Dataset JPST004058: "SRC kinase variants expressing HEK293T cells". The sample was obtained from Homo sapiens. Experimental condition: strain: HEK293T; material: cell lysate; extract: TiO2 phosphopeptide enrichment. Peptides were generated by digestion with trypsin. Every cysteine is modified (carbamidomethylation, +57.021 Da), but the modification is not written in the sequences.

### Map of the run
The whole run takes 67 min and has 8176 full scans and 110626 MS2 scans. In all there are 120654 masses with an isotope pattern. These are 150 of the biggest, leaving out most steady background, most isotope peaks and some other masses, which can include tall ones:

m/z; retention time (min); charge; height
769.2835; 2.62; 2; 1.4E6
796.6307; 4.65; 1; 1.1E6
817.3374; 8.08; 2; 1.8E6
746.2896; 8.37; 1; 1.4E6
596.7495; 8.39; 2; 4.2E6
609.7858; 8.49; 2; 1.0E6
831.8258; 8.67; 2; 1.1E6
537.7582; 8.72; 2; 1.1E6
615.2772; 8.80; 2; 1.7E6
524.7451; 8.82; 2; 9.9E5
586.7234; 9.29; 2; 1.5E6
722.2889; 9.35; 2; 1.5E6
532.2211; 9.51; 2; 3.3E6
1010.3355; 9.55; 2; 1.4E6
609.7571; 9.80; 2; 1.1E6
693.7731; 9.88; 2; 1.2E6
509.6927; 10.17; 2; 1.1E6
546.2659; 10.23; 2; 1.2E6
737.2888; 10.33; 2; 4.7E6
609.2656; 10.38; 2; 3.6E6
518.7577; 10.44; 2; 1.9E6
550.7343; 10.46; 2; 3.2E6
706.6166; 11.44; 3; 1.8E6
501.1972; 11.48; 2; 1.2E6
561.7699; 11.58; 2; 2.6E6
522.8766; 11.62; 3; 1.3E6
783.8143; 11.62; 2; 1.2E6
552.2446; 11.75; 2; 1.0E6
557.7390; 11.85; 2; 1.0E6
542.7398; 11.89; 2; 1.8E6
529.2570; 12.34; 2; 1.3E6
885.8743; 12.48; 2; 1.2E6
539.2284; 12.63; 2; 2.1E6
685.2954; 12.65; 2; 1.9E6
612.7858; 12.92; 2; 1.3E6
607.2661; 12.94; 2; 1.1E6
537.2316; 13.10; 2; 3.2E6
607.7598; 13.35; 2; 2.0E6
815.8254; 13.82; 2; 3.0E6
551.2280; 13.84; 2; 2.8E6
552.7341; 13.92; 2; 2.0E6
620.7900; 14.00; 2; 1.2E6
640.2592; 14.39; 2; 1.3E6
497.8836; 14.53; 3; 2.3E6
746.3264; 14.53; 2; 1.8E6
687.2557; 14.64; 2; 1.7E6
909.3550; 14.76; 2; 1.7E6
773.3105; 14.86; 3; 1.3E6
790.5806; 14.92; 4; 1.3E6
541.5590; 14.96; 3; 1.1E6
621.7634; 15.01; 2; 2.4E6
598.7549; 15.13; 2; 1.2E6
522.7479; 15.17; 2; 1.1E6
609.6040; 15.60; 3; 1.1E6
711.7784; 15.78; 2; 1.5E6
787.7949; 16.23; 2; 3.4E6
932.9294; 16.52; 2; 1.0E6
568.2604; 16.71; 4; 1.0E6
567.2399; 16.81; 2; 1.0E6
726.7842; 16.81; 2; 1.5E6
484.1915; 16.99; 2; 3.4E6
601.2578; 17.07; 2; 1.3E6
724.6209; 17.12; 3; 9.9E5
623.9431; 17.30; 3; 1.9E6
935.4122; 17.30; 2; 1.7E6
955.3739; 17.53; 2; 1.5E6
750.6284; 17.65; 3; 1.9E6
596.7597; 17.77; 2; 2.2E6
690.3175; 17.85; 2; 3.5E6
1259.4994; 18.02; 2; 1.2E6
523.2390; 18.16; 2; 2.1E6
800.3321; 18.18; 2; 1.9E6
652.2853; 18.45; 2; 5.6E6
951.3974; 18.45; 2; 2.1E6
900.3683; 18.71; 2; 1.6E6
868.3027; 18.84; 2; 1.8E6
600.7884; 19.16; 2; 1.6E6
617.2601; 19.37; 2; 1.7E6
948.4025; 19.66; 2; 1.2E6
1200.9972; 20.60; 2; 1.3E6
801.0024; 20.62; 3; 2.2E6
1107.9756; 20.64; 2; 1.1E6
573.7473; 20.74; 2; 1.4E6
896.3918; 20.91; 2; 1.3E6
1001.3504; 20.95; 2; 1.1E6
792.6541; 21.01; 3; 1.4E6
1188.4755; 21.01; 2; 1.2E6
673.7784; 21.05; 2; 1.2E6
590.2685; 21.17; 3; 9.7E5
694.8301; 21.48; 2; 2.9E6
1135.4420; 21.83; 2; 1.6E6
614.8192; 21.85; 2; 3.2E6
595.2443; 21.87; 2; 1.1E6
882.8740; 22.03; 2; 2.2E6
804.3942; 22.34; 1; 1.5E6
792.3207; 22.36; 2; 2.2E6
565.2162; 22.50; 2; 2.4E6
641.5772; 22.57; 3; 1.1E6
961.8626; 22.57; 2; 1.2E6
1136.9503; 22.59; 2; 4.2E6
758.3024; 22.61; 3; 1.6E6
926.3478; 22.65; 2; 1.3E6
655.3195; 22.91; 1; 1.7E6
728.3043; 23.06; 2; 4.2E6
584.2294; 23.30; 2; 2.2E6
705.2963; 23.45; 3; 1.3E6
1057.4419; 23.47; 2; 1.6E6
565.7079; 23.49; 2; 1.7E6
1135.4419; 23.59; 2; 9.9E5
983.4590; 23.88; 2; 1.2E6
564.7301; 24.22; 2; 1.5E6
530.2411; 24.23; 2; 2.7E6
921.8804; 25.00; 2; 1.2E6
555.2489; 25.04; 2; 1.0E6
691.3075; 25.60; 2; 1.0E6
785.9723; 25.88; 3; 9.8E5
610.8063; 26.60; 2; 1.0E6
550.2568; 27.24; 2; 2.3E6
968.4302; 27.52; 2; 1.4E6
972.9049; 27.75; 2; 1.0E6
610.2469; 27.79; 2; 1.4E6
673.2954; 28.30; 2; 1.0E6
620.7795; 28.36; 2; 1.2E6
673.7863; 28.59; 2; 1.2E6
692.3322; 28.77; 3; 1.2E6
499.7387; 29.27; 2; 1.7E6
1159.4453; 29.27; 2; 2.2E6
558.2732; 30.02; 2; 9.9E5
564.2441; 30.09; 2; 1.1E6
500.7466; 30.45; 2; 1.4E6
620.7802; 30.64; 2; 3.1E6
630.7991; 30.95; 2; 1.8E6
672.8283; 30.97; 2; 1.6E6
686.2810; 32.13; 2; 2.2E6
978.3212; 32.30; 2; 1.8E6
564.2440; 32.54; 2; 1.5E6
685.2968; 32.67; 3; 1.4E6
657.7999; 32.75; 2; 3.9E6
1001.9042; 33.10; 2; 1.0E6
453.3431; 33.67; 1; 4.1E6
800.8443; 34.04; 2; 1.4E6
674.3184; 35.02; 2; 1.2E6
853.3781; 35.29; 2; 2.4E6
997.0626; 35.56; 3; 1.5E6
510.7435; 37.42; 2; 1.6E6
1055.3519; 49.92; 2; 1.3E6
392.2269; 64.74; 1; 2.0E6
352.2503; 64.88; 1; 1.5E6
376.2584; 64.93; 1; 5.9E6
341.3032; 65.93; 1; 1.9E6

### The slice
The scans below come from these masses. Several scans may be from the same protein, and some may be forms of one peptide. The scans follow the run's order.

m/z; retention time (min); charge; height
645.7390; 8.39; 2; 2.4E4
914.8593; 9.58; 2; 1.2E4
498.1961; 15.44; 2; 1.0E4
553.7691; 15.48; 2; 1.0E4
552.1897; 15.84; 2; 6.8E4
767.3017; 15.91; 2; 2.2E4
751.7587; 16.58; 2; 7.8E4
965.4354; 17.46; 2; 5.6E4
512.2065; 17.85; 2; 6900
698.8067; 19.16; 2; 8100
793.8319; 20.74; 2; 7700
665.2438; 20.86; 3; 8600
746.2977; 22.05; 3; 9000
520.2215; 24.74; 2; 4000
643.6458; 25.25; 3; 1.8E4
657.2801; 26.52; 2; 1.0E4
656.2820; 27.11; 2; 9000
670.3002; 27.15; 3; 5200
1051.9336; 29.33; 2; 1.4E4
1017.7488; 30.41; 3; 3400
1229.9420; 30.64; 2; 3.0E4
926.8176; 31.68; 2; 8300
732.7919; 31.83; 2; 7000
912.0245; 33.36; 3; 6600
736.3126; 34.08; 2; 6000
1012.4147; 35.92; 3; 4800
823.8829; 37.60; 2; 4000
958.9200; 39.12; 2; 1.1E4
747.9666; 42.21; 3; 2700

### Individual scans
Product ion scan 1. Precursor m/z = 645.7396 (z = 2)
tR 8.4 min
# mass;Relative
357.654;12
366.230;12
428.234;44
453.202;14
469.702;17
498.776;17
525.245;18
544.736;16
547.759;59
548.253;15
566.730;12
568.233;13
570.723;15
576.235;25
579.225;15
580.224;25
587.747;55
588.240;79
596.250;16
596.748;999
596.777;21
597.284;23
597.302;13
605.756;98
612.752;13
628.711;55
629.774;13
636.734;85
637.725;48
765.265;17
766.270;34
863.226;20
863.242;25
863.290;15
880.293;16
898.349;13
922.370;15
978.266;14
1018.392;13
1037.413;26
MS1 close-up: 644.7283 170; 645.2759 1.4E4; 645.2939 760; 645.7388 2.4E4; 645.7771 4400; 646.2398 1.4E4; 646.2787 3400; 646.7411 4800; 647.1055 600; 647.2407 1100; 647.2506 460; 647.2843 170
Interpreted peaks:
| m/z | ion |
|---|---|
| 596.748 | parent-H3PO4²⁺ |
| 636.734 | parent-H2O²⁺ |
| 428.234 | b3 |
| 863.242 | y5 |
| 765.265 | y5-H3PO4 |
| 880.293 | y6-H3PO4 |
| 978.266 | y6 |
| 1018.392 | b7-H3PO4 |
Putative peptide: RRDS(+79.97)YY(+79.97)DR (0.45) or RRDS(+79.97)Y(+79.97)YDR (0.40) or something unlisted (0.15)
Source protein: Transformer-2 protein homolog alpha (TRA2A, Q13595)

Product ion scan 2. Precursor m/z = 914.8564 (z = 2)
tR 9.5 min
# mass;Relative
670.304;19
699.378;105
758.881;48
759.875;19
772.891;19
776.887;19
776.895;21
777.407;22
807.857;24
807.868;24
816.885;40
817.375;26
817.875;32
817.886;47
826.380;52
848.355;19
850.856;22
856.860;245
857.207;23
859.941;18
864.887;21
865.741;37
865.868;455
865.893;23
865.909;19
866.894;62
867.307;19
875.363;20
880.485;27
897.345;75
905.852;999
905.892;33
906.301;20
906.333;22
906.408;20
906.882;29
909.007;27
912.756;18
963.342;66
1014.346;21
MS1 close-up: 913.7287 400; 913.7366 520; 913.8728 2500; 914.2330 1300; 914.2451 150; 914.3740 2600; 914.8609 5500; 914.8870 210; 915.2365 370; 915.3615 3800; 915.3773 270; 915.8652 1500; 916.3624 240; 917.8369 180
Interpreted peaks:
| m/z | ion |
|---|---|
| 905.852 | parent-H2O²⁺ |
| 865.868 | parent-H3PO4²⁺ |
| 699.378 | y7 |
| 963.342 | b7 |
| 906.333 | parent-NH3²⁺ |
| 848.355 | y8-H2O |
Putative peptide: ES(+79.97)RS(+79.97)QSKS(+79.97)PTGTPAR (0.10) or ES(+79.97)RSQS(+79.97)KS(+79.97)PTGTPAR (0.05) or ESRS(+79.97)QS(+79.97)KS(+79.97)PTGTPAR (0.05) or something unlisted (0.80)
Source protein: Transformer-2 protein homolog alpha (TRA2A, Q13595), if the peptide is right

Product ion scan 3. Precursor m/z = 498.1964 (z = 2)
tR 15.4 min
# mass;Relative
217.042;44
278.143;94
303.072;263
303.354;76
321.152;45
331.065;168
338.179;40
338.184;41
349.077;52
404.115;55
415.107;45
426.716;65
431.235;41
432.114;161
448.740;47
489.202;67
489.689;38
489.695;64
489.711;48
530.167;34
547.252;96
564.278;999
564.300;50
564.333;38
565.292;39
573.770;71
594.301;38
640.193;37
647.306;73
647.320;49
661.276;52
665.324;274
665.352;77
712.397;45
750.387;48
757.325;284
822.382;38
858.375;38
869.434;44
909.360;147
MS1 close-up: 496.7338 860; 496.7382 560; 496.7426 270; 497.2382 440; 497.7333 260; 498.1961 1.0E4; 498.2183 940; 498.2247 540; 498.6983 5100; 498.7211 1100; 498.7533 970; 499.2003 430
Interpreted peaks:
| m/z | ion |
|---|---|
| 564.278 | y4 |
| 665.324 | y5 |
| 303.072 | a2 |
| 331.065 | b2 |
| 432.114 | b3 |
| 547.252 | y4-NH3 |
| 489.202 | parent-H2O²⁺ |
| 404.115 | a3 |
| 647.320 | y5-H2O |
| 321.152 | y2-NH3 |
| 338.184 | y2 |
| 489.689 | parent-NH3²⁺ |
| 640.193 | b5-H2O |
Putative peptide: SY(+79.97)TPEYR (0.90)
Source protein: Transformer-2 protein homolog alpha (TRA2A, Q13595)

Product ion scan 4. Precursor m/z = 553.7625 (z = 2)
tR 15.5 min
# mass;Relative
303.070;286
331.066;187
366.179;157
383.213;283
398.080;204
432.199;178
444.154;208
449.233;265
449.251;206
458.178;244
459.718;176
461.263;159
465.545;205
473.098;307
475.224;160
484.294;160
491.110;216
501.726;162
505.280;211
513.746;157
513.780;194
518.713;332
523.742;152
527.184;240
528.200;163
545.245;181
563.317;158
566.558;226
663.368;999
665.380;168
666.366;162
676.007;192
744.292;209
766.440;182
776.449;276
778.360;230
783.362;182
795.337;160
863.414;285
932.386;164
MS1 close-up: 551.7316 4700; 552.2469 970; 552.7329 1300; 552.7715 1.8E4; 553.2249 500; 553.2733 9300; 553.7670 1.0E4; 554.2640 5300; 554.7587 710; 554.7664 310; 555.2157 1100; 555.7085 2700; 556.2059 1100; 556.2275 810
Interpreted peaks:
| m/z | ion |
|---|---|
| 663.368 | y5 |
| 303.070 | a2 |
| 776.449 | y6 |
| 449.233 | y3 |
| 527.184 | b4-H2O |
| 444.154 | b3 |
| 331.066 | b2 |
| 545.245 | parent-NH3²⁺ |
| 432.199 | y3-NH3 |
| 932.386 | b7 |
| 501.726 | y7-NH3²⁺ |
| 795.337 | b6 |
Putative peptide: SY(+79.97)LTIHHR (0.95)
Source protein: RB-associated KRAB zinc finger protein (RBAK, Q9NYW8) (or a close relative)

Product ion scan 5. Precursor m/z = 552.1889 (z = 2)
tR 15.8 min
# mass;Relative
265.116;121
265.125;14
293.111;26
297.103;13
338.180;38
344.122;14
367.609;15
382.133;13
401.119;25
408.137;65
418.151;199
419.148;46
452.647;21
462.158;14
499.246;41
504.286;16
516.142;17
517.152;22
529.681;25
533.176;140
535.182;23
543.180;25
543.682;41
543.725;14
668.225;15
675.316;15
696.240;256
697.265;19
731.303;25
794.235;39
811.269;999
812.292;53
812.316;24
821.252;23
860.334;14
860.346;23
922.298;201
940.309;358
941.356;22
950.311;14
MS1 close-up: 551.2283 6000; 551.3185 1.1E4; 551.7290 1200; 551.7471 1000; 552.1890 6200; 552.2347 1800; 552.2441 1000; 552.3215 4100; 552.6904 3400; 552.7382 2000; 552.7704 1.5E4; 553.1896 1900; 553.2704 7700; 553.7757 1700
Interpreted peaks:
| m/z | ion |
|---|---|
| 811.269 | y5 |
| 940.309 | y6 |
| 696.240 | y4 |
| 922.298 | y6-H2O |
| 418.151 | y2 |
| 533.176 | y3 |
| 265.116 | a2 |
| 408.137 | b3 |
| 543.682 | parent-NH3²⁺ |
| 794.235 | y5-NH3 |
| 293.111 | b2 |
| 543.180 | parent-H2O²⁺ |
| 401.119 | y2-NH3 |
| 516.142 | y3-NH3 |
| 668.225 | b5-H2O |
Putative peptide: YEDYDY(+79.97)R (0.99)
Source protein: Transformer-2 protein homolog alpha (TRA2A, Q13595)

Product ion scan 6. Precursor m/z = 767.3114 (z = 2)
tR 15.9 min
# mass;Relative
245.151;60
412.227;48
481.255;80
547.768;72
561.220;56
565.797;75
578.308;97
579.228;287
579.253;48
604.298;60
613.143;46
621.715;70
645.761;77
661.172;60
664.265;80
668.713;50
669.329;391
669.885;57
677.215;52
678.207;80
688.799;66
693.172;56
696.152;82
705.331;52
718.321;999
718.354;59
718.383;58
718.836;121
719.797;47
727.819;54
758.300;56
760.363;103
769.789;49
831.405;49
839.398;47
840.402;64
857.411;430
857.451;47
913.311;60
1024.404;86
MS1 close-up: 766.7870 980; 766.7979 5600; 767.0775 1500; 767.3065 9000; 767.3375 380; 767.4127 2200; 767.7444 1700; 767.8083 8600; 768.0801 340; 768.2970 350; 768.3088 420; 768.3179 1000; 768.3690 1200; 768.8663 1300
Interpreted peaks:
| m/z | ion |
|---|---|
| 718.321 | parent-H3PO4²⁺ |
| 760.363 | y6 |
| 1024.404 | b8 |
| 758.300 | parent-H2O²⁺ |
| 412.227 | y4-H3PO4 |
Putative peptide: SQLY(+79.97)SDLHT(+79.97)PGR (0.40) or S(+79.97)QLYSDLHT(+79.97)PGR (0.15) or SQLYS(+79.97)DLHT(+79.97)PGR (0.05) or something unlisted (0.40)
Source protein: Patched domain-containing protein 4 (PTCHD4, Q6ZW05), if the peptide is right

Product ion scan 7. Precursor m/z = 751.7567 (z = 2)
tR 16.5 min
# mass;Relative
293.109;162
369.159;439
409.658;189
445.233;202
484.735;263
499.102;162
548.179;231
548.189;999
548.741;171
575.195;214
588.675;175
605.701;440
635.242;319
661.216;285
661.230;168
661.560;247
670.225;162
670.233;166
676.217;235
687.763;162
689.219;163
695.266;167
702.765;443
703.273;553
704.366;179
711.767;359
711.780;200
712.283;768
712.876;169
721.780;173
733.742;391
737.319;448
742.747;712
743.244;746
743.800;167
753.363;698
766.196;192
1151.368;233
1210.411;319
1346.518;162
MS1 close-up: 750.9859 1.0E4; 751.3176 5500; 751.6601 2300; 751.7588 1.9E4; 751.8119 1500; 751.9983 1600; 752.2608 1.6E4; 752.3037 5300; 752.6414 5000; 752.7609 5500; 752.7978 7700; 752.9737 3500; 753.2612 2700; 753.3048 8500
Interpreted peaks:
| m/z | ion |
|---|---|
| 548.189 | y6²⁺ |
| 743.244 | parent-NH3²⁺ |
| 742.747 | parent-H2O²⁺ |
| 703.273 | parent-H3PO4²⁺ iso1 |
| 737.319 | y4 |
| 702.765 | parent-H3PO4²⁺ |
| 605.701 | y7²⁺ |
| 369.159 | y4²⁺ |
| 1210.411 | y7 |
| 661.216 | y8-H2O²⁺ |
| 766.196 | b5 |
| 293.109 | b2 |
| 670.225 | y8²⁺ |
Putative peptide: YEDY(+79.97)DY(+79.97)RYR (0.55) or YEDY(+79.97)DYRY(+79.97)R (0.40)
Source protein: Transformer-2 protein homolog alpha (TRA2A, Q13595)

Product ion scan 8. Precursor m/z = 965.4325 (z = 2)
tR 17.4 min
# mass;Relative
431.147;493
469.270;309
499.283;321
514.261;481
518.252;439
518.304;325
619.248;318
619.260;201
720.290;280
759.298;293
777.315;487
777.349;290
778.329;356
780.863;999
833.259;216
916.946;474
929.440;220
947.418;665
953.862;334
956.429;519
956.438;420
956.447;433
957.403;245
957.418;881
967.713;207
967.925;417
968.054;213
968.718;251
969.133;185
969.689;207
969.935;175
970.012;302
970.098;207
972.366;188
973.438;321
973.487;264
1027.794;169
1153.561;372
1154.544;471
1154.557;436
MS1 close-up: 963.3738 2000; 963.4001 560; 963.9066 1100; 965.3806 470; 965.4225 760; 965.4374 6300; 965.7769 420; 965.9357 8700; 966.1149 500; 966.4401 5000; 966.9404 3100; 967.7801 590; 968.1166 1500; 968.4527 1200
Interpreted peaks:
| m/z | ion |
|---|---|
| 957.418 | b8 |
| 956.429 | parent-H2O²⁺ |
| 777.315 | y6 |
| 514.261 | b4 |
| 1154.557 | b10 iso1 |
| 1153.561 | b10 |
| 973.438 | y8 |
| 619.248 | y4 |
| 759.298 | y6-H2O |
| 720.290 | y5 |
Putative peptide: LREDENAEPVGTTY(+79.97)QK (0.85) or something unlisted (0.15)
Source protein: Drebrin (DBN1, Q16643)

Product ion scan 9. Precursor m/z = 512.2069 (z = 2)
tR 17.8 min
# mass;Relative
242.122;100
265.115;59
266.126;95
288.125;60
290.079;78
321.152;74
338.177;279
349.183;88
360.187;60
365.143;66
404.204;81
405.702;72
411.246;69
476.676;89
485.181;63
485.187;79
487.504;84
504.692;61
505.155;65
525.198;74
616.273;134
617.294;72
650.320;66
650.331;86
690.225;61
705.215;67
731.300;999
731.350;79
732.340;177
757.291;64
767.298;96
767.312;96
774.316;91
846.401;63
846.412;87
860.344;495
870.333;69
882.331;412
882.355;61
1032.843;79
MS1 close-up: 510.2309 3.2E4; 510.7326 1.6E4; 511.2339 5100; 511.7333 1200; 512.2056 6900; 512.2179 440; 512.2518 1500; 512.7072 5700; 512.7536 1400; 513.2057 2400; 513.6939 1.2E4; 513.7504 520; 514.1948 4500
Relative to scan 5, the neutral mass is about 79.96 Da lighter. Moved by the same mass: scan 5's y2 to 338.177, y4 to 616.273, y5 to 731.300, y6 to 860.344.
Interpreted peaks:
| m/z | ion |
|---|---|
| 731.300 | y5 |
| 860.344 | y6 |
| 338.177 | y2 |
| 616.273 | y4 |
| 321.152 | y2-NH3 |
| 265.115 | a2 |
Putative peptide: YEDYDYR (0.99)
Source protein: Transformer-2 protein homolog alpha (TRA2A, Q13595)

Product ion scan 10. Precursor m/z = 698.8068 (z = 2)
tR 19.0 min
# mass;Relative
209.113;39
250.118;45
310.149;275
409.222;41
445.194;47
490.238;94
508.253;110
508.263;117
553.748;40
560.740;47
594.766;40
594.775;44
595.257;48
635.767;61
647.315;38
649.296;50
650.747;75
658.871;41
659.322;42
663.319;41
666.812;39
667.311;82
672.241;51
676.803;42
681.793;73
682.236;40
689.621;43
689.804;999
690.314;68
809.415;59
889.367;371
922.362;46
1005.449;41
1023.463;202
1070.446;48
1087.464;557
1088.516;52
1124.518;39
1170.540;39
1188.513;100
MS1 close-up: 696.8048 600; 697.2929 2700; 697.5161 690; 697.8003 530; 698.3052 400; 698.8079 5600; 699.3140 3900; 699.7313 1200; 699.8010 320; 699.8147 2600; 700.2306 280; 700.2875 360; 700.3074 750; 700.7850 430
Interpreted peaks:
| m/z | ion |
|---|---|
| 689.804 | parent-H2O²⁺ |
| 1087.464 | y9 |
| 889.367 | y7 |
| 310.149 | b3 |
| 1023.463 | y9-CH4SO |
| 508.253 | b5 |
| 1188.513 | y10 |
| 490.238 | b5-H2O |
| 1070.446 | y9-NH3 |
| 594.766 | y10²⁺ |
| 1124.518 | y10-CH4SO |
| 666.812 | parent-CH4SO²⁺ |
Putative peptide: AHTPTPGIY(+79.97)M(+15.99)GR (0.45) or something unlisted (0.55)
Source protein: Transformer-2 protein homolog alpha (TRA2A, Q13595), if the peptide is right

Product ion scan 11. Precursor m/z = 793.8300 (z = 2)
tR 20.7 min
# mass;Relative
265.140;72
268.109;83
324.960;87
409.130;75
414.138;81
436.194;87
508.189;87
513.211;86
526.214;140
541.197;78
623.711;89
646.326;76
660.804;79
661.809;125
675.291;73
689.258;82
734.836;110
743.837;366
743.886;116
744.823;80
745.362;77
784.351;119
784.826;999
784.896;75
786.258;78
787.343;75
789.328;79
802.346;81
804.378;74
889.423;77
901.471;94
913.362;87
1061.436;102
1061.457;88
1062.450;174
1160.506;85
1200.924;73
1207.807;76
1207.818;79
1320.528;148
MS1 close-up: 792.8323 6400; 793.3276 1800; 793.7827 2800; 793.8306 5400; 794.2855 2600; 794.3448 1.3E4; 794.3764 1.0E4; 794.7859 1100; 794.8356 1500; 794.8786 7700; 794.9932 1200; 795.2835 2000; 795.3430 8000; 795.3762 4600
Interpreted peaks:
| m/z | ion |
|---|---|
| 784.826 | parent-H2O²⁺ |
| 1320.528 | y10 |
| 526.214 | b4 |
| 1061.457 | y8 |
| 913.362 | b7 |
| 508.189 | b4-H2O |
| 1160.506 | y9 |
| 802.346 | y6 |
| 409.130 | b3-H2O |
Putative peptide: EHCVCVQGNY(+79.97)IK (0.90)
Source protein: CTD small phosphatase-like protein 2 (CTDSPL2, Q05D32)

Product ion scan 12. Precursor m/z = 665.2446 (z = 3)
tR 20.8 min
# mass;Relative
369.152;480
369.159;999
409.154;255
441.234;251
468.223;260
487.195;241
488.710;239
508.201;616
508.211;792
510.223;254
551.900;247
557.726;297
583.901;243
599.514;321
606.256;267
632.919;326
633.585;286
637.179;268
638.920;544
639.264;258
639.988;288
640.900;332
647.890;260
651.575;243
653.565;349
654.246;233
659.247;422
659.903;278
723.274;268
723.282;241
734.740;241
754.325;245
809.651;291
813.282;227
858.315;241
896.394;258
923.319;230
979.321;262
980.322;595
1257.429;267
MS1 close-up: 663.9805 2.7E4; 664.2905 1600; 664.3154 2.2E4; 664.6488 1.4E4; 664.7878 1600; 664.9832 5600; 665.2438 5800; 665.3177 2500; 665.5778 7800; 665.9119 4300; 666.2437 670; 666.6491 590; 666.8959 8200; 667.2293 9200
Interpreted peaks:
| m/z | ion |
|---|---|
| 369.159 | y4²⁺ |
| 508.201 | y6²⁺ |
| 659.247 | parent-H2O³⁺ |
| 1257.429 | b9 |
| 979.321 | b7 |
Putative peptide: GYDRY(+79.97)EDYDY(+79.97)RYR (0.20) or GYDRY(+79.97)EDYDYRY(+79.97)R (0.20) or GY(+79.97)DRYEDYDY(+79.97)RYR (0.10) or GY(+79.97)DRYEDYDYRY(+79.97)R (0.10) or something unlisted (0.40)
Source protein: Transformer-2 protein homolog alpha (TRA2A, Q13595), if the peptide is right

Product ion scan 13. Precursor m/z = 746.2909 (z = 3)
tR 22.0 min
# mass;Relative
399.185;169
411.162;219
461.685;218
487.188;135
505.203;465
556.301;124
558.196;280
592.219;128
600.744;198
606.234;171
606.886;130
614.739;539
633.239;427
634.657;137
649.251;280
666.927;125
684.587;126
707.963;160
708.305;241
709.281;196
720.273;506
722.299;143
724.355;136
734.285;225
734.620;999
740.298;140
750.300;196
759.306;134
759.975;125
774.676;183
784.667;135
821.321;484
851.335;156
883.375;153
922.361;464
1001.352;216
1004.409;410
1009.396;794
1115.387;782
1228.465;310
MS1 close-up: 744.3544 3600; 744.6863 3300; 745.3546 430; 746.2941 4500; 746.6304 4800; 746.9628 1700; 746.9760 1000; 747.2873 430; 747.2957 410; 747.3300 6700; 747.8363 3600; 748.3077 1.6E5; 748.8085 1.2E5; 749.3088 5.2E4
Interpreted peaks:
| m/z | ion |
|---|---|
| 1009.396 | y9 |
| 1115.387 | b10 |
| 614.739 | b11²⁺ |
| 720.273 | y6 |
| 821.321 | y7 |
| 505.203 | y9²⁺ |
| 922.361 | y8 |
| 633.239 | y5 |
| 1228.465 | b11 |
| 558.196 | b10²⁺ |
| 649.251 | b12-H2O²⁺ |
| 411.162 | y7²⁺ |
| 461.685 | y8²⁺ |
| 1001.352 | b9 |
| 750.300 | b14-H2O²⁺ |
| 606.234 | b11-NH3²⁺ |
| 851.335 | y15-NH3²⁺ |
| 740.298 | parent-H2O³⁺ |
| 759.306 | b14²⁺ |
Putative peptide: DSTSQHDDDNISTTSGFS(+79.97)SR (0.45) or DSTSQHDDDNISTTSGFSS(+79.97)R (0.45)
Source protein: Nuclear pore complex protein Nup153 (NUP153, P49790)

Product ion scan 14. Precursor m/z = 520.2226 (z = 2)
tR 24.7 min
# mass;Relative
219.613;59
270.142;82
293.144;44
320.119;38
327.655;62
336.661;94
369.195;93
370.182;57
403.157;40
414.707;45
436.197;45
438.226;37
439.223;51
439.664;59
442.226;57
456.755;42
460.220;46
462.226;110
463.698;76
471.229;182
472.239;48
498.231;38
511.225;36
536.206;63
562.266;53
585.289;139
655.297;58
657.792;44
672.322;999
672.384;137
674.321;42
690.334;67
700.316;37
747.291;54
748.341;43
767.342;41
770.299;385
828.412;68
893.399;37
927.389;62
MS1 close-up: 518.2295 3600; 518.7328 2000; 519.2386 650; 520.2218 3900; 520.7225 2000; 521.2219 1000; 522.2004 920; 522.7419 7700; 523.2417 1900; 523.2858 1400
Interpreted peaks:
| m/z | ion |
|---|---|
| 672.322 | y6-H3PO4 |
| 770.299 | y6 |
| 471.229 | parent-H3PO4²⁺ |
| 585.289 | y5-H3PO4 |
| 336.661 | y6-H3PO4²⁺ |
| 369.195 | y3 |
| 270.142 | b3 |
| 463.698 | y8²⁺ |
| 828.412 | y8-H3PO4 |
| 536.206 | y4 |
| 219.613 | y4-H3PO4²⁺ |
| 414.707 | y8-H3PO4²⁺ |
| 293.144 | y5-H3PO4²⁺ |
| 767.342 | b8-H3PO4 |
| 438.226 | y4-H3PO4 |
| 511.225 | parent-H2O²⁺ |
Putative peptide: (+42.01)-AGVSFS(+79.97)GHR (0.99)
Source protein: Drebrin (DBN1, Q16643)

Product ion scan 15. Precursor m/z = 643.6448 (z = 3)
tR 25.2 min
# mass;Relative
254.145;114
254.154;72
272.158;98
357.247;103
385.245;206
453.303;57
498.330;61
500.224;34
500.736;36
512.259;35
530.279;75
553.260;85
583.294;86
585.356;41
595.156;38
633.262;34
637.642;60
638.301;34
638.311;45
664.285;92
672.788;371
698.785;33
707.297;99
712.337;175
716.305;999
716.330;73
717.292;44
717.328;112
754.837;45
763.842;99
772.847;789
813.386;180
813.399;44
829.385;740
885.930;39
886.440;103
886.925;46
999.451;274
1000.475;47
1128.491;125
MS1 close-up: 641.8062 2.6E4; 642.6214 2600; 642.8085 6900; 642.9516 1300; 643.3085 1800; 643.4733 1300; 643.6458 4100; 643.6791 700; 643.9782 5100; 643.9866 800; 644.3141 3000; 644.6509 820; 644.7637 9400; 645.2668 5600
Interpreted peaks:
| m/z | ion |
|---|---|
| 716.305 | y13²⁺ |
| 772.847 | y14²⁺ |
| 829.385 | y15²⁺ |
| 672.788 | y12²⁺ |
| 999.451 | y9 |
| 385.245 | b4 |
| 813.386 | y7 |
| 712.337 | y6 |
| 1128.491 | y10 |
| 357.247 | a4 |
| 707.297 | y13-H2O²⁺ |
| 763.842 | y14-H2O²⁺ |
| 272.158 | b3 |
| 583.294 | y5 |
| 553.260 | y15³⁺ |
| 254.154 | b3-H2O |
| 498.330 | b5 |
| 637.642 | parent-H2O³⁺ |
| 585.356 | b6 |
| 885.930 | y16²⁺ |
| 512.259 | y4 |
| 500.224 | y9²⁺ |
Putative peptide: GTILISSEEGETEANNHK (0.99)
Source protein: SUMO-activating enzyme subunit 2 (UBA2, Q9UBT2)

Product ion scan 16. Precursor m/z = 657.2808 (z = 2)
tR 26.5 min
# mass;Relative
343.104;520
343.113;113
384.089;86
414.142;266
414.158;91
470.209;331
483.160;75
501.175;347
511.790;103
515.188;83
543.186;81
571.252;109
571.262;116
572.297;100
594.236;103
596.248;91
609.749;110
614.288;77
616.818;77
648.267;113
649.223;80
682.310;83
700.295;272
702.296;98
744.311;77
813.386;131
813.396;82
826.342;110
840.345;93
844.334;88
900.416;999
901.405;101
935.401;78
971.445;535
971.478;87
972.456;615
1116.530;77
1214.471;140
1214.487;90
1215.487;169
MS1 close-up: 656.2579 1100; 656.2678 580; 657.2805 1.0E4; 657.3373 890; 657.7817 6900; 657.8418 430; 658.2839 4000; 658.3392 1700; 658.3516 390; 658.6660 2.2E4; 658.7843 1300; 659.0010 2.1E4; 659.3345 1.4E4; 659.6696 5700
Interpreted peaks:
| m/z | ion |
|---|---|
| 900.416 | y7 |
| 972.456 | y8 iso1 |
| 971.445 | y8 |
| 343.104 | b2 |
| 501.175 | b4 |
| 470.209 | y3 |
| 700.295 | y5 |
| 414.142 | b3 |
| 813.386 | y6 |
| 648.267 | parent-H2O²⁺ |
| 826.342 | b7-H2O |
| 571.252 | y4 |
| 596.248 | b5-H2O |
| 1214.487 | y9 |
| 844.334 | b7 |
| 515.188 | int Y(+79.97)ASL |
| 483.160 | b4-H2O |
Putative peptide: VY(+79.97)ASLETYCK (0.99)
Source protein: Retinoic acid receptor RXR-beta (RXRB, P28702)

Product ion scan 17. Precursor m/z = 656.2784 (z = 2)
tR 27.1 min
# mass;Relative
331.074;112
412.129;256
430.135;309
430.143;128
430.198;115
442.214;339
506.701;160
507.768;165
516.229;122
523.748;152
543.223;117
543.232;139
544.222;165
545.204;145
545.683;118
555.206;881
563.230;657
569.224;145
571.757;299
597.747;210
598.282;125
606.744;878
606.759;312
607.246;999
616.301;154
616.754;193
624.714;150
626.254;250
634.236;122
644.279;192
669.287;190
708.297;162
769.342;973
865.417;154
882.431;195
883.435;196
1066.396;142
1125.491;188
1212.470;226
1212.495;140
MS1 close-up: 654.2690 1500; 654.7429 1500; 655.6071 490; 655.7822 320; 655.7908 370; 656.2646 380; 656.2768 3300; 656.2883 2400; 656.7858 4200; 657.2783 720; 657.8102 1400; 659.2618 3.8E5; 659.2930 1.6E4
Interpreted peaks:
| m/z | ion |
|---|---|
| 607.246 | y8²⁺ iso1 |
| 769.342 | y5 |
| 555.206 | y3 |
| 606.744 | y8²⁺ |
| 563.230 | y7²⁺ |
| 430.135 | b3 |
| 412.129 | b3-H2O |
| 626.254 | b5-H2O |
| 597.747 | y8-H2O²⁺ |
| 883.435 | y6 iso1 |
| 882.431 | y6 |
| 644.279 | b5 |
| 545.204 | int SY(+79.97)LT |
| 569.224 | b8²⁺ |
| 1212.495 | y8 |
| 543.223 | b4 |
Putative peptide: VSY(+79.97)LTIHY(+79.97)R (0.99)
Source protein: RB-associated KRAB zinc finger protein (RBAK, Q9NYW8)

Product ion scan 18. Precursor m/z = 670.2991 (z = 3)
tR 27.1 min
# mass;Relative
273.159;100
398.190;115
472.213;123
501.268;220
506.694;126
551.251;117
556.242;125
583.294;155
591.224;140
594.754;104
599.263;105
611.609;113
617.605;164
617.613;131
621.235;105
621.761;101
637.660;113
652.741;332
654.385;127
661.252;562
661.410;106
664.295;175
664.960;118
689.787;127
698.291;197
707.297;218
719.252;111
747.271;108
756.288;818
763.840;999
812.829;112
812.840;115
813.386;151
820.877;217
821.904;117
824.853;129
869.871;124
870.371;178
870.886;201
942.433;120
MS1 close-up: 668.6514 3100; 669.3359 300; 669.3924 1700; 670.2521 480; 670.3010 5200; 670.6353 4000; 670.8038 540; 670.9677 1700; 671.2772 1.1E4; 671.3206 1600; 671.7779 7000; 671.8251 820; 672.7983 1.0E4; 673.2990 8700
Interpreted peaks:
| m/z | ion |
|---|---|
| 763.840 | y14-H3PO4²⁺ |
| 756.288 | y13²⁺ |
| 707.297 | y13-H3PO4²⁺ |
| 664.295 | parent-H2O³⁺ |
| 583.294 | y5 |
| 813.386 | y7 |
| 617.613 | y16³⁺ |
| 654.385 | b7-H3PO4 |
| 556.242 | y10-NH3²⁺ |
| 942.433 | y8 |
| 398.190 | y7-H2O²⁺ |
| 812.829 | y14²⁺ |
Putative peptide: GTILIS(+79.97)SEEGETEANNHK (0.50) or GTILISS(+79.97)EEGETEANNHK (0.40)
Source protein: SUMO-activating enzyme subunit 2 (UBA2, Q9UBT2)

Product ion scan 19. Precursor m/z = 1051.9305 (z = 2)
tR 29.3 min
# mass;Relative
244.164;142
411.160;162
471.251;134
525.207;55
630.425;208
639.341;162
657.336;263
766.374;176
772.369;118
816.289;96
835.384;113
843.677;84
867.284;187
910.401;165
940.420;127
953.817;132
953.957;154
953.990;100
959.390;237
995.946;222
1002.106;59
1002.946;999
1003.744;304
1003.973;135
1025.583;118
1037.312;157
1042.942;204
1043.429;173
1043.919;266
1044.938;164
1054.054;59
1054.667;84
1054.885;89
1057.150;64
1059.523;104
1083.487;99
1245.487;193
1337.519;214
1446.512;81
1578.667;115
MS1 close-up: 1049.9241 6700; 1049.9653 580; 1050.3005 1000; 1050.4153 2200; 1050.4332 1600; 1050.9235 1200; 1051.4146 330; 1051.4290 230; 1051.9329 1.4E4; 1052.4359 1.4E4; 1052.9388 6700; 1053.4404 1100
Interpreted peaks:
| m/z | ion |
|---|---|
| 1002.946 | parent-H3PO4²⁺ |
| 657.336 | b6 |
| 959.390 | y16²⁺ |
| 1337.519 | b12 |
| 1042.942 | parent-H2O²⁺ |
| 1043.429 | parent-NH3²⁺ |
| 910.401 | y16-H3PO4²⁺ |
| 411.160 | y3 |
| 244.164 | y2 |
| 471.251 | b5 |
| 772.369 | b7 |
| 1578.667 | b14 |
| 835.384 | y7-H3PO4 |
| 1083.487 | b10 |
| 1446.512 | y12 |
| 525.207 | y4 |
Putative peptide: NATLAWDSSHSS(+79.97)IQNS(+79.97)PK (0.65) or NATLAWDSSHS(+79.97)SIQNS(+79.97)PK (0.15) or NATLAWDS(+79.97)SHSSIQNS(+79.97)PK (0.15) or NATLAWDSS(+79.97)HSSIQNS(+79.97)PK (0.05)
Source protein: ATP-binding cassette sub-family C member 5 (ABCC5, O15440)

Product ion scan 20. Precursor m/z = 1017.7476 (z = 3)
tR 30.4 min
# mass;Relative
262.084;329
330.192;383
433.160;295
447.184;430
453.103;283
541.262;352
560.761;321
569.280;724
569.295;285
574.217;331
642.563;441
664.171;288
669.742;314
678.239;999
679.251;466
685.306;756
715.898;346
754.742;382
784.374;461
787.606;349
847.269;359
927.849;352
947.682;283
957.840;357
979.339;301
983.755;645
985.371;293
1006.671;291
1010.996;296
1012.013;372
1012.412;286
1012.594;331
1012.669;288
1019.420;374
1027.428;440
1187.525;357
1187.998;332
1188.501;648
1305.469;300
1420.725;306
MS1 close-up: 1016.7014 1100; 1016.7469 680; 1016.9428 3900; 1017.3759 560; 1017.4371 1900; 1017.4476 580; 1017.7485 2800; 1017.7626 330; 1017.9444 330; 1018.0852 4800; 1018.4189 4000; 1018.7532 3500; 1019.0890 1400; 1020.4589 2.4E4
Interpreted peaks:
| m/z | ion |
|---|---|
| 678.239 | b6 |
| 685.306 | y5 |
| 569.280 | y10²⁺ |
| 784.374 | y6 |
| 574.217 | int PM(+15.99)EAE |
| 262.084 | b2 |
| 560.761 | y10-NH3²⁺ |
Putative peptide: TCETGEPM(+15.99)EAESGDTSSEGPAQVY(+79.97)LPGR (0.60) or something unlisted (0.40)
Source protein: Glutamate-rich WD repeat-containing protein 1 (GRWD1, Q9BQ67), if the peptide is right

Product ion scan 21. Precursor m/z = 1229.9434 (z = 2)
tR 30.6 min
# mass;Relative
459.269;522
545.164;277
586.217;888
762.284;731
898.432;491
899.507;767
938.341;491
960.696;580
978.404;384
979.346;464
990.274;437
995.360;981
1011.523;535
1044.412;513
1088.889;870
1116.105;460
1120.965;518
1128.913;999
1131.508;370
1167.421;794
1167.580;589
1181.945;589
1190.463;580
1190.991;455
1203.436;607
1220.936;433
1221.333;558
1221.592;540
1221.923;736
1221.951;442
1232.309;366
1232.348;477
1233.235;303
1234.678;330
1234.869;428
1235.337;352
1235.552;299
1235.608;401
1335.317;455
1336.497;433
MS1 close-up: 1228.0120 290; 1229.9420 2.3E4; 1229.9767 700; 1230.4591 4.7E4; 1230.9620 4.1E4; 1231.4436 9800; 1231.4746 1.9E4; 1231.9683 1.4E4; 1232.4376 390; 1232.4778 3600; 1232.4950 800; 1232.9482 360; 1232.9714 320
Interpreted peaks:
| m/z | ion |
|---|---|
| 1011.523 | y9 |
| 898.432 | y8 |
| 1220.936 | parent-H2O²⁺ |
Putative peptide: FYCDY(+79.97)CDT(+79.97)YLTHDSPSVR (0.10) or FY(+79.97)CDY(+79.97)CDTYLTHDSPSVR (0.10) or FYCDYCDTY(+79.97)LTHDS(+79.97)PSVR (0.05) or FYCDY(+79.97)CDTY(+79.97)LTHDSPSVR (0.05) or something unlisted (0.70)
Source protein: U1 small nuclear ribonucleoprotein C (SNRPC, P09234), if the peptide is right

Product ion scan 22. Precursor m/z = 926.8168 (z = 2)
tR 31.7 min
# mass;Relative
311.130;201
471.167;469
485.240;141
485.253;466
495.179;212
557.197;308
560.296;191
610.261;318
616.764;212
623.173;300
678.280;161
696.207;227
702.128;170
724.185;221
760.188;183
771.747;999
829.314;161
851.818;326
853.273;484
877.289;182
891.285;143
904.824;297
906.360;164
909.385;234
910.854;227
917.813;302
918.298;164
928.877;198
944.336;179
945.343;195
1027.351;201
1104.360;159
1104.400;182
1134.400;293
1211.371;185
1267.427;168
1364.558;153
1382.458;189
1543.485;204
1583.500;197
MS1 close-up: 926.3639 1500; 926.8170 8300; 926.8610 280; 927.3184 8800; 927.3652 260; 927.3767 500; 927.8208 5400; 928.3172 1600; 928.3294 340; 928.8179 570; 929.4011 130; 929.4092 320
Interpreted peaks:
| m/z | ion |
|---|---|
| 771.747 | y11²⁺ |
| 853.273 | y12²⁺ |
| 471.167 | b3 |
| 917.813 | parent-H2O²⁺ |
| 945.343 | y7 iso1 |
| 1382.458 | y10 |
| 944.336 | y7 |
| 1267.427 | y9 |
| 918.298 | parent-NH3²⁺ |
| 829.314 | y6 |
| 1104.360 | y8 |
| 891.285 | b6-H2O |
| 485.240 | y4 |
Putative peptide: FYCDYCDTY(+79.97)LTHD (0.98)
Source protein: U1 small nuclear ribonucleoprotein C (SNRPC, P09234)

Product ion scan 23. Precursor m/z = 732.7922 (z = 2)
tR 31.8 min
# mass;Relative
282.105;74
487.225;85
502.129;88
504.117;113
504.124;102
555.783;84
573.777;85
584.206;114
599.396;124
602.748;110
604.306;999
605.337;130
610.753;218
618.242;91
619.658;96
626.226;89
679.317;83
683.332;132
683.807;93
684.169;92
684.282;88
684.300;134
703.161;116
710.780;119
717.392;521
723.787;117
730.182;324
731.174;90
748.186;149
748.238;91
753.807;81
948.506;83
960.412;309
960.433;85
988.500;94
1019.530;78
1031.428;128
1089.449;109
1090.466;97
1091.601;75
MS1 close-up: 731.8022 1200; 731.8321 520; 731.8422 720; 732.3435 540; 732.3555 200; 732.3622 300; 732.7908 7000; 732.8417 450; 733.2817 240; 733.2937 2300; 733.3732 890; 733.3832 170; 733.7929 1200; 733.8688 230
Interpreted peaks:
| m/z | ion |
|---|---|
| 604.306 | y6 |
| 717.392 | y7 |
| 730.182 | b5-H2O |
| 960.412 | y8 |
| 610.753 | y10²⁺ |
| 748.186 | b5 |
| 723.787 | parent-H2O²⁺ |
| 504.117 | int MEY(+79.97) |
| 1089.449 | y9 |
| 683.807 | parent-H3PO4²⁺ |
Putative peptide: EDMEY(+79.97)IGLDSGR (0.90)
Source protein: Isoform 4 of CLIP-associating protein 1 (CLASP1, Q7Z460-4)

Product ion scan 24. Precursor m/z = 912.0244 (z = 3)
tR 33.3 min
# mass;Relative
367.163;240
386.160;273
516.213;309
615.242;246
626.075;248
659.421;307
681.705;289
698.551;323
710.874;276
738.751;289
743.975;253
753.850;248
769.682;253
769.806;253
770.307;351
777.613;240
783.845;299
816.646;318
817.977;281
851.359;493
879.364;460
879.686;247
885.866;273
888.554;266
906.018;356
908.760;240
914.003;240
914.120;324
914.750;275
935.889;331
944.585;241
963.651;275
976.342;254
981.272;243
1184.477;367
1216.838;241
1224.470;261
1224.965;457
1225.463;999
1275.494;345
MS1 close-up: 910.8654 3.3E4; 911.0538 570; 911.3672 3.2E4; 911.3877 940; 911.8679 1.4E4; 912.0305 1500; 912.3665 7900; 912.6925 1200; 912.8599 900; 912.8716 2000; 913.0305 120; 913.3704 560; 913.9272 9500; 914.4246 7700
Interpreted peaks:
| m/z | ion |
|---|---|
| 1225.463 | y21²⁺ iso2 |
| 879.364 | parent-H3PO4³⁺ |
| 1224.965 | y21²⁺ iso1 |
| 906.018 | parent-H2O³⁺ |
| 770.307 | y13²⁺ |
| 816.646 | y21³⁺ |
| 1224.470 | y21²⁺ |
| 367.163 | b4-NH3 |
Putative peptide: GQTPLT(+79.97)EGSEDLDGHS(+79.97)DPEESFAR (0.10) or GQTPLTEGS(+79.97)EDLDGHS(+79.97)DPEESFAR (0.10) or GQT(+79.97)PLTEGSEDLDGHS(+79.97)DPEESFAR (0.10) or GQTPLT(+79.97)EGSEDLDGHSDPEES(+79.97)FAR (0.05) or something unlisted (0.65)
Source protein: Reticulophagy regulator 3 (RETREG3, Q86VR2), if the peptide is right

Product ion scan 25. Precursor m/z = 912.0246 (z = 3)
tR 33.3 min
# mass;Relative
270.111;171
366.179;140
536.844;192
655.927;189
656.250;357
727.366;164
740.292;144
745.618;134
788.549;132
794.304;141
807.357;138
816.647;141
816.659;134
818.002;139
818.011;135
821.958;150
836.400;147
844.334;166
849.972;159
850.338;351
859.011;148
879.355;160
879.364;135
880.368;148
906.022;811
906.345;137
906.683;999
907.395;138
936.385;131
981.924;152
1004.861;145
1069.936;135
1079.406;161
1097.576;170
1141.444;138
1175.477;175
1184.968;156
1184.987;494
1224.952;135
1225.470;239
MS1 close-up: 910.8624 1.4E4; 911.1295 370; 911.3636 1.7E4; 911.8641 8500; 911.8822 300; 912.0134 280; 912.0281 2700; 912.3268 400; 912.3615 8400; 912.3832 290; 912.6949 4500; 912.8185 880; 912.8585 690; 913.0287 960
Interpreted peaks:
| m/z | ion |
|---|---|
| 906.022 | parent-H2O³⁺ |
| 1175.477 | y21-H3PO4²⁺ |
| 270.111 | b3-NH3 |
| 844.334 | b16-NH3²⁺ |
| 727.366 | b7 |
| 1079.406 | b20-NH3²⁺ |
| 816.647 | y21³⁺ |
| 366.179 | b4-H2O |
| 906.345 | parent-NH3³⁺ |
| 879.364 | parent-H3PO4³⁺ |
Putative peptide: GQTPLTEGSEDLDGHS(+79.97)DPEES(+79.97)FAR (0.15) or GQTPLTEGS(+79.97)EDLDGHS(+79.97)DPEESFAR (0.10) or GQTPLTEGS(+79.97)EDLDGHSDPEES(+79.97)FAR (0.10) or RWKAEGHS(+79.97)DDESDSEGSDSESTSR (0.10) or something unlisted (0.55)
Source protein: Reticulophagy regulator 3 (RETREG3, Q86VR2), if the peptide is right

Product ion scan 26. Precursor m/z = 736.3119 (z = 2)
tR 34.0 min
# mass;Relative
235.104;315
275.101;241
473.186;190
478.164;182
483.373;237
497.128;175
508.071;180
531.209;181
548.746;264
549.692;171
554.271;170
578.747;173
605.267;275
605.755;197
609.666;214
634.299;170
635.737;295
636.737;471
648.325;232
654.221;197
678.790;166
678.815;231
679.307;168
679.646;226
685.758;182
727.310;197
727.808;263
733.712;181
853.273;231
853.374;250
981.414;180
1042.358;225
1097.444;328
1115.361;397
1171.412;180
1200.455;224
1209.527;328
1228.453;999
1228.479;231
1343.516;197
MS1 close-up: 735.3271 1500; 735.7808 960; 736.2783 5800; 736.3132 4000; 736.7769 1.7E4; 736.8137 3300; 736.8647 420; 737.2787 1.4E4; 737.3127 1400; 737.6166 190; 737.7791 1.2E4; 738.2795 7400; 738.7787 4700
Interpreted peaks:
| m/z | ion |
|---|---|
| 1228.453 | b9 |
| 1115.361 | b8 |
| 1209.527 | y9 |
| 235.104 | a2 |
| 605.267 | y9²⁺ |
| 727.808 | parent-NH3²⁺ |
| 1200.455 | a9 |
| 727.310 | parent-H2O²⁺ |
| 981.414 | y7 |
| 678.790 | y10²⁺ |
Putative peptide: DFLDEHY(+79.97)DIPK (0.99)
Source protein: SHC SH2 domain-binding protein 1 (SHCBP1, Q8NEM2)

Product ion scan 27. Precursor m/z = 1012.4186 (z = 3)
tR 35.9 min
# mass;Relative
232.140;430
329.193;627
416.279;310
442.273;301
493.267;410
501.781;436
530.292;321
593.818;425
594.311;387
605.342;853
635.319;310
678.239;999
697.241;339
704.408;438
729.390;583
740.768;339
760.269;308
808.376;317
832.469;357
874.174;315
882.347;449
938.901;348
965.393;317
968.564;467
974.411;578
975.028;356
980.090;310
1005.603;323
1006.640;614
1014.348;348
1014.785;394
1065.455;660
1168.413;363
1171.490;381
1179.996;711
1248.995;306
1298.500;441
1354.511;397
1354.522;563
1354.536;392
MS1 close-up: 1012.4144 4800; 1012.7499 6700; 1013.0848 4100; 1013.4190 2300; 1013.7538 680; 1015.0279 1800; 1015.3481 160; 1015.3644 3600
Interpreted peaks:
| m/z | ion |
|---|---|
| 678.239 | b6 |
| 605.342 | y5 |
| 1065.455 | y20²⁺ |
| 329.193 | y3 |
| 704.408 | y6 |
| 232.140 | y2 |
| 593.818 | y11²⁺ |
| 832.469 | y7 |
| 442.273 | y4 |
Putative peptide: TCETGEPMEAESGDTSS(+79.97)EGPAQVYLPGR (0.45) or TCETGEPMEAESGDTS(+79.97)SEGPAQVYLPGR (0.30) or TCETGEPMEAESGDT(+79.97)SSEGPAQVYLPGR (0.10) or TCETGEPMEAES(+79.97)GDTSSEGPAQVYLPGR (0.05)
Source protein: Glutamate-rich WD repeat-containing protein 1 (GRWD1, Q9BQ67)

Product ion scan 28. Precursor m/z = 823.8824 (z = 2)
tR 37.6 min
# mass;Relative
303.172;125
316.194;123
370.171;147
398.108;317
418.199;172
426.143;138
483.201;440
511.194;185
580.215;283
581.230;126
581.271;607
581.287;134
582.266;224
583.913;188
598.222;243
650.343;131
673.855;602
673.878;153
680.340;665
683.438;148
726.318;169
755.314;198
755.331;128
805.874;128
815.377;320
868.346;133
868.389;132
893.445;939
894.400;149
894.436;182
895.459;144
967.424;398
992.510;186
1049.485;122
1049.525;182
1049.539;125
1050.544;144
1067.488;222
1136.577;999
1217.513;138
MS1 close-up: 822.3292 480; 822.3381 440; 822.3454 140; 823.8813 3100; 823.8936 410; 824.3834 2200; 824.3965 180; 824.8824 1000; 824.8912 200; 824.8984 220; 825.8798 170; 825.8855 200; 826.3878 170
Interpreted peaks:
| m/z | ion |
|---|---|
| 1136.577 | y10 |
| 893.445 | y7 |
| 680.340 | y5 |
| 581.271 | y4 |
| 673.855 | y12²⁺ |
| 483.201 | a4 |
| 967.424 | b9 |
| 815.377 | parent-NH3²⁺ |
| 398.108 | b3 |
| 580.215 | b5-H2O |
| 598.222 | b5 |
| 992.510 | y8 |
| 511.194 | b4 |
| 418.199 | y3 |
| 1050.544 | y9 iso1 |
| 868.346 | b8 |
| 303.172 | y2 |
| 1049.539 | y9 |
| 1049.485 | b10-NH3 |
Putative peptide: Y(+79.97)GPLSGVNVVYDQR (0.99)
Source protein: Transformer-2 protein homolog alpha (TRA2A, Q13595)

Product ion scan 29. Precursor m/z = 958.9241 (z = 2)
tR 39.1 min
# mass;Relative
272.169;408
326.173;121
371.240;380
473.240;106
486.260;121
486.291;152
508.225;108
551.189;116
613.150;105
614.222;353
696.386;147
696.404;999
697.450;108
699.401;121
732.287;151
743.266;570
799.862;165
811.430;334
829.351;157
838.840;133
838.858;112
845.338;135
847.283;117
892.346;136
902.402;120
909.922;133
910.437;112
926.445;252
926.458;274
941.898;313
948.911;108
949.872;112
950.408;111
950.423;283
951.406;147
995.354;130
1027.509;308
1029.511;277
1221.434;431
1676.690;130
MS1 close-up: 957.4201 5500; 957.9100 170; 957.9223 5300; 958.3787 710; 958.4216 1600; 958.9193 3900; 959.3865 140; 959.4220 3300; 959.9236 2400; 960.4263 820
Interpreted peaks:
| m/z | ion |
|---|---|
| 696.404 | y6 |
| 743.266 | b5 |
| 1221.434 | b9 |
| 272.169 | y2 |
| 371.240 | y3 |
| 614.222 | b4 |
| 811.430 | y7 |
| 1027.509 | y9 |
| 926.458 | y8 |
| 326.173 | int DPI |
| 950.408 | parent-NH3²⁺ |
Putative peptide: IQEY(+79.97)EFTDDPIDVPR (0.99)
Source protein: Transcriptional adapter 3 (TADA3, O75528)

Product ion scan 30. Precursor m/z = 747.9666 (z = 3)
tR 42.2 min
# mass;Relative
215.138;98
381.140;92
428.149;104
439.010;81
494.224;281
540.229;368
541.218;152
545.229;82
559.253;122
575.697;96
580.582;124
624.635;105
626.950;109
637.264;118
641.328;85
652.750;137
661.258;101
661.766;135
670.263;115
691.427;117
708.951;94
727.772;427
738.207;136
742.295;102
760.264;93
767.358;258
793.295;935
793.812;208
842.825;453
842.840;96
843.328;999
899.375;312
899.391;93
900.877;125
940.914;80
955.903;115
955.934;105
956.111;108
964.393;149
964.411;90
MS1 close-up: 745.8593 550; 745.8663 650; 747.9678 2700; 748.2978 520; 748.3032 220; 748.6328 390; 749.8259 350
Interpreted peaks:
| m/z | ion |
|---|---|
| 793.295 | y11²⁺ |
| 842.825 | y12²⁺ |
| 727.772 | y10²⁺ |
| 540.229 | b5-H2O |
| 899.375 | y13²⁺ |
| 767.358 | y5 |
| 541.218 | y7²⁺ |
| 661.766 | y9-H2O²⁺ iso1 |
| 670.263 | y9²⁺ |
| 742.295 | parent-NH3³⁺ |
| 661.258 | y9-H2O²⁺ |
Putative peptide: EGEELVMDEEAY(+79.97)VLY(+79.97)HR (0.90)
Source protein: Glutamate-rich WD repeat-containing protein 1 (GRWD1, Q9BQ67)

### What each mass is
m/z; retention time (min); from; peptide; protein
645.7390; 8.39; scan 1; RRDS(+79.97)YY(+79.97)DR (site uncertain); TRA2A
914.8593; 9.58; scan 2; ES(+79.97)RS(+79.97)QSKS(+79.97)PTGTPAR (only a guess); TRA2A, if the peptide is right
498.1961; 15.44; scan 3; SY(+79.97)TPEYR; TRA2A
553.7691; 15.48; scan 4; SY(+79.97)LTIHHR; RBAK (or a close relative)
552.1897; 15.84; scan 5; YEDYDY(+79.97)R; TRA2A
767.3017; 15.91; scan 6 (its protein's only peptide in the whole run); SQLY(+79.97)SDLHT(+79.97)PGR (only a guess); PTCHD4, if the peptide is right (rests on one peptide)
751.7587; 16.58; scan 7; YEDY(+79.97)DY(+79.97)RYR (site uncertain); TRA2A
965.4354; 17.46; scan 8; LREDENAEPVGTTY(+79.97)QK; DBN1
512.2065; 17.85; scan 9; YEDYDYR; TRA2A
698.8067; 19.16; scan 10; AHTPTPGIY(+79.97)M(+15.99)GR (only a guess); TRA2A, if the peptide is right
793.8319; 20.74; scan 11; EHCVCVQGNY(+79.97)IK; CTDSPL2
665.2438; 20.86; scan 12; GYDRY(+79.97)EDYDY(+79.97)RYR (only a guess); TRA2A, if the peptide is right
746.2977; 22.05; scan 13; DSTSQHDDDNISTTSGFS(+79.97)SR (site uncertain); NUP153
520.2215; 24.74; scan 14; (+42.01)-AGVSFS(+79.97)GHR; DBN1
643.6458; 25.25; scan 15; GTILISSEEGETEANNHK; UBA2
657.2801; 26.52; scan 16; VY(+79.97)ASLETYCK; RXRB
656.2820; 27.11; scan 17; VSY(+79.97)LTIHY(+79.97)R; RBAK
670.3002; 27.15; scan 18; GTILIS(+79.97)SEEGETEANNHK (site uncertain); UBA2
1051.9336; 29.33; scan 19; NATLAWDSSHSS(+79.97)IQNS(+79.97)PK (site uncertain); ABCC5
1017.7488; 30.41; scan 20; TCETGEPM(+15.99)EAESGDTSSEGPAQVY(+79.97)LPGR (uncertain); GRWD1, if the peptide is right
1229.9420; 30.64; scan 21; FYCDY(+79.97)CDT(+79.97)YLTHDSPSVR (only a guess); SNRPC, if the peptide is right
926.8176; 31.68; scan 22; FYCDYCDTY(+79.97)LTHD; SNRPC
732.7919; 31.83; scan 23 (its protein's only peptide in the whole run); EDMEY(+79.97)IGLDSGR; CLASP1 (rests on one peptide)
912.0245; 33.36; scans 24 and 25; GQTPLTEGSEDLDGHS(+79.97)DPEES(+79.97)FAR (only a guess); RETREG3, if the peptide is right
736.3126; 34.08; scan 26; DFLDEHY(+79.97)DIPK; SHCBP1
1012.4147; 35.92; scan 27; TCETGEPMEAESGDTSS(+79.97)EGPAQVYLPGR (site uncertain); GRWD1
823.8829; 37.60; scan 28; Y(+79.97)GPLSGVNVVYDQR; TRA2A
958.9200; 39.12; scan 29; IQEY(+79.97)EFTDDPIDVPR; TADA3
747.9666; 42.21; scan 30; EGEELVMDEEAY(+79.97)VLY(+79.97)HR; GRWD1

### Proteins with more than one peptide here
- Scans 1, 3, 5, 7, 9 and 28: 5 peptides of Transformer-2 protein homolog alpha (TRA2A, Q13595). These scans cover residues 86-92, 142-155, 233-240 and 249-257 of its 282 residues. Scans 2, 10 and 12 may belong here too.
- Scans 4 and 17: 2 peptides of RB-associated KRAB zinc finger protein (RBAK, Q9NYW8). These scans cover residues 441-449 and 608-615 of its 714 residues. 1 of the peptides could also come from a close relative.
- Scans 8 and 14: 2 peptides of Drebrin (DBN1, Q16643). These scans cover residues 2-10 and 150-165 of its 649 residues.
- Scans 27 and 30: 2 peptides of Glutamate-rich WD repeat-containing protein 1 (GRWD1, Q9BQ67). These scans cover residues 10-37 and 43-59 of its 446 residues. Scan 20 may belong here too.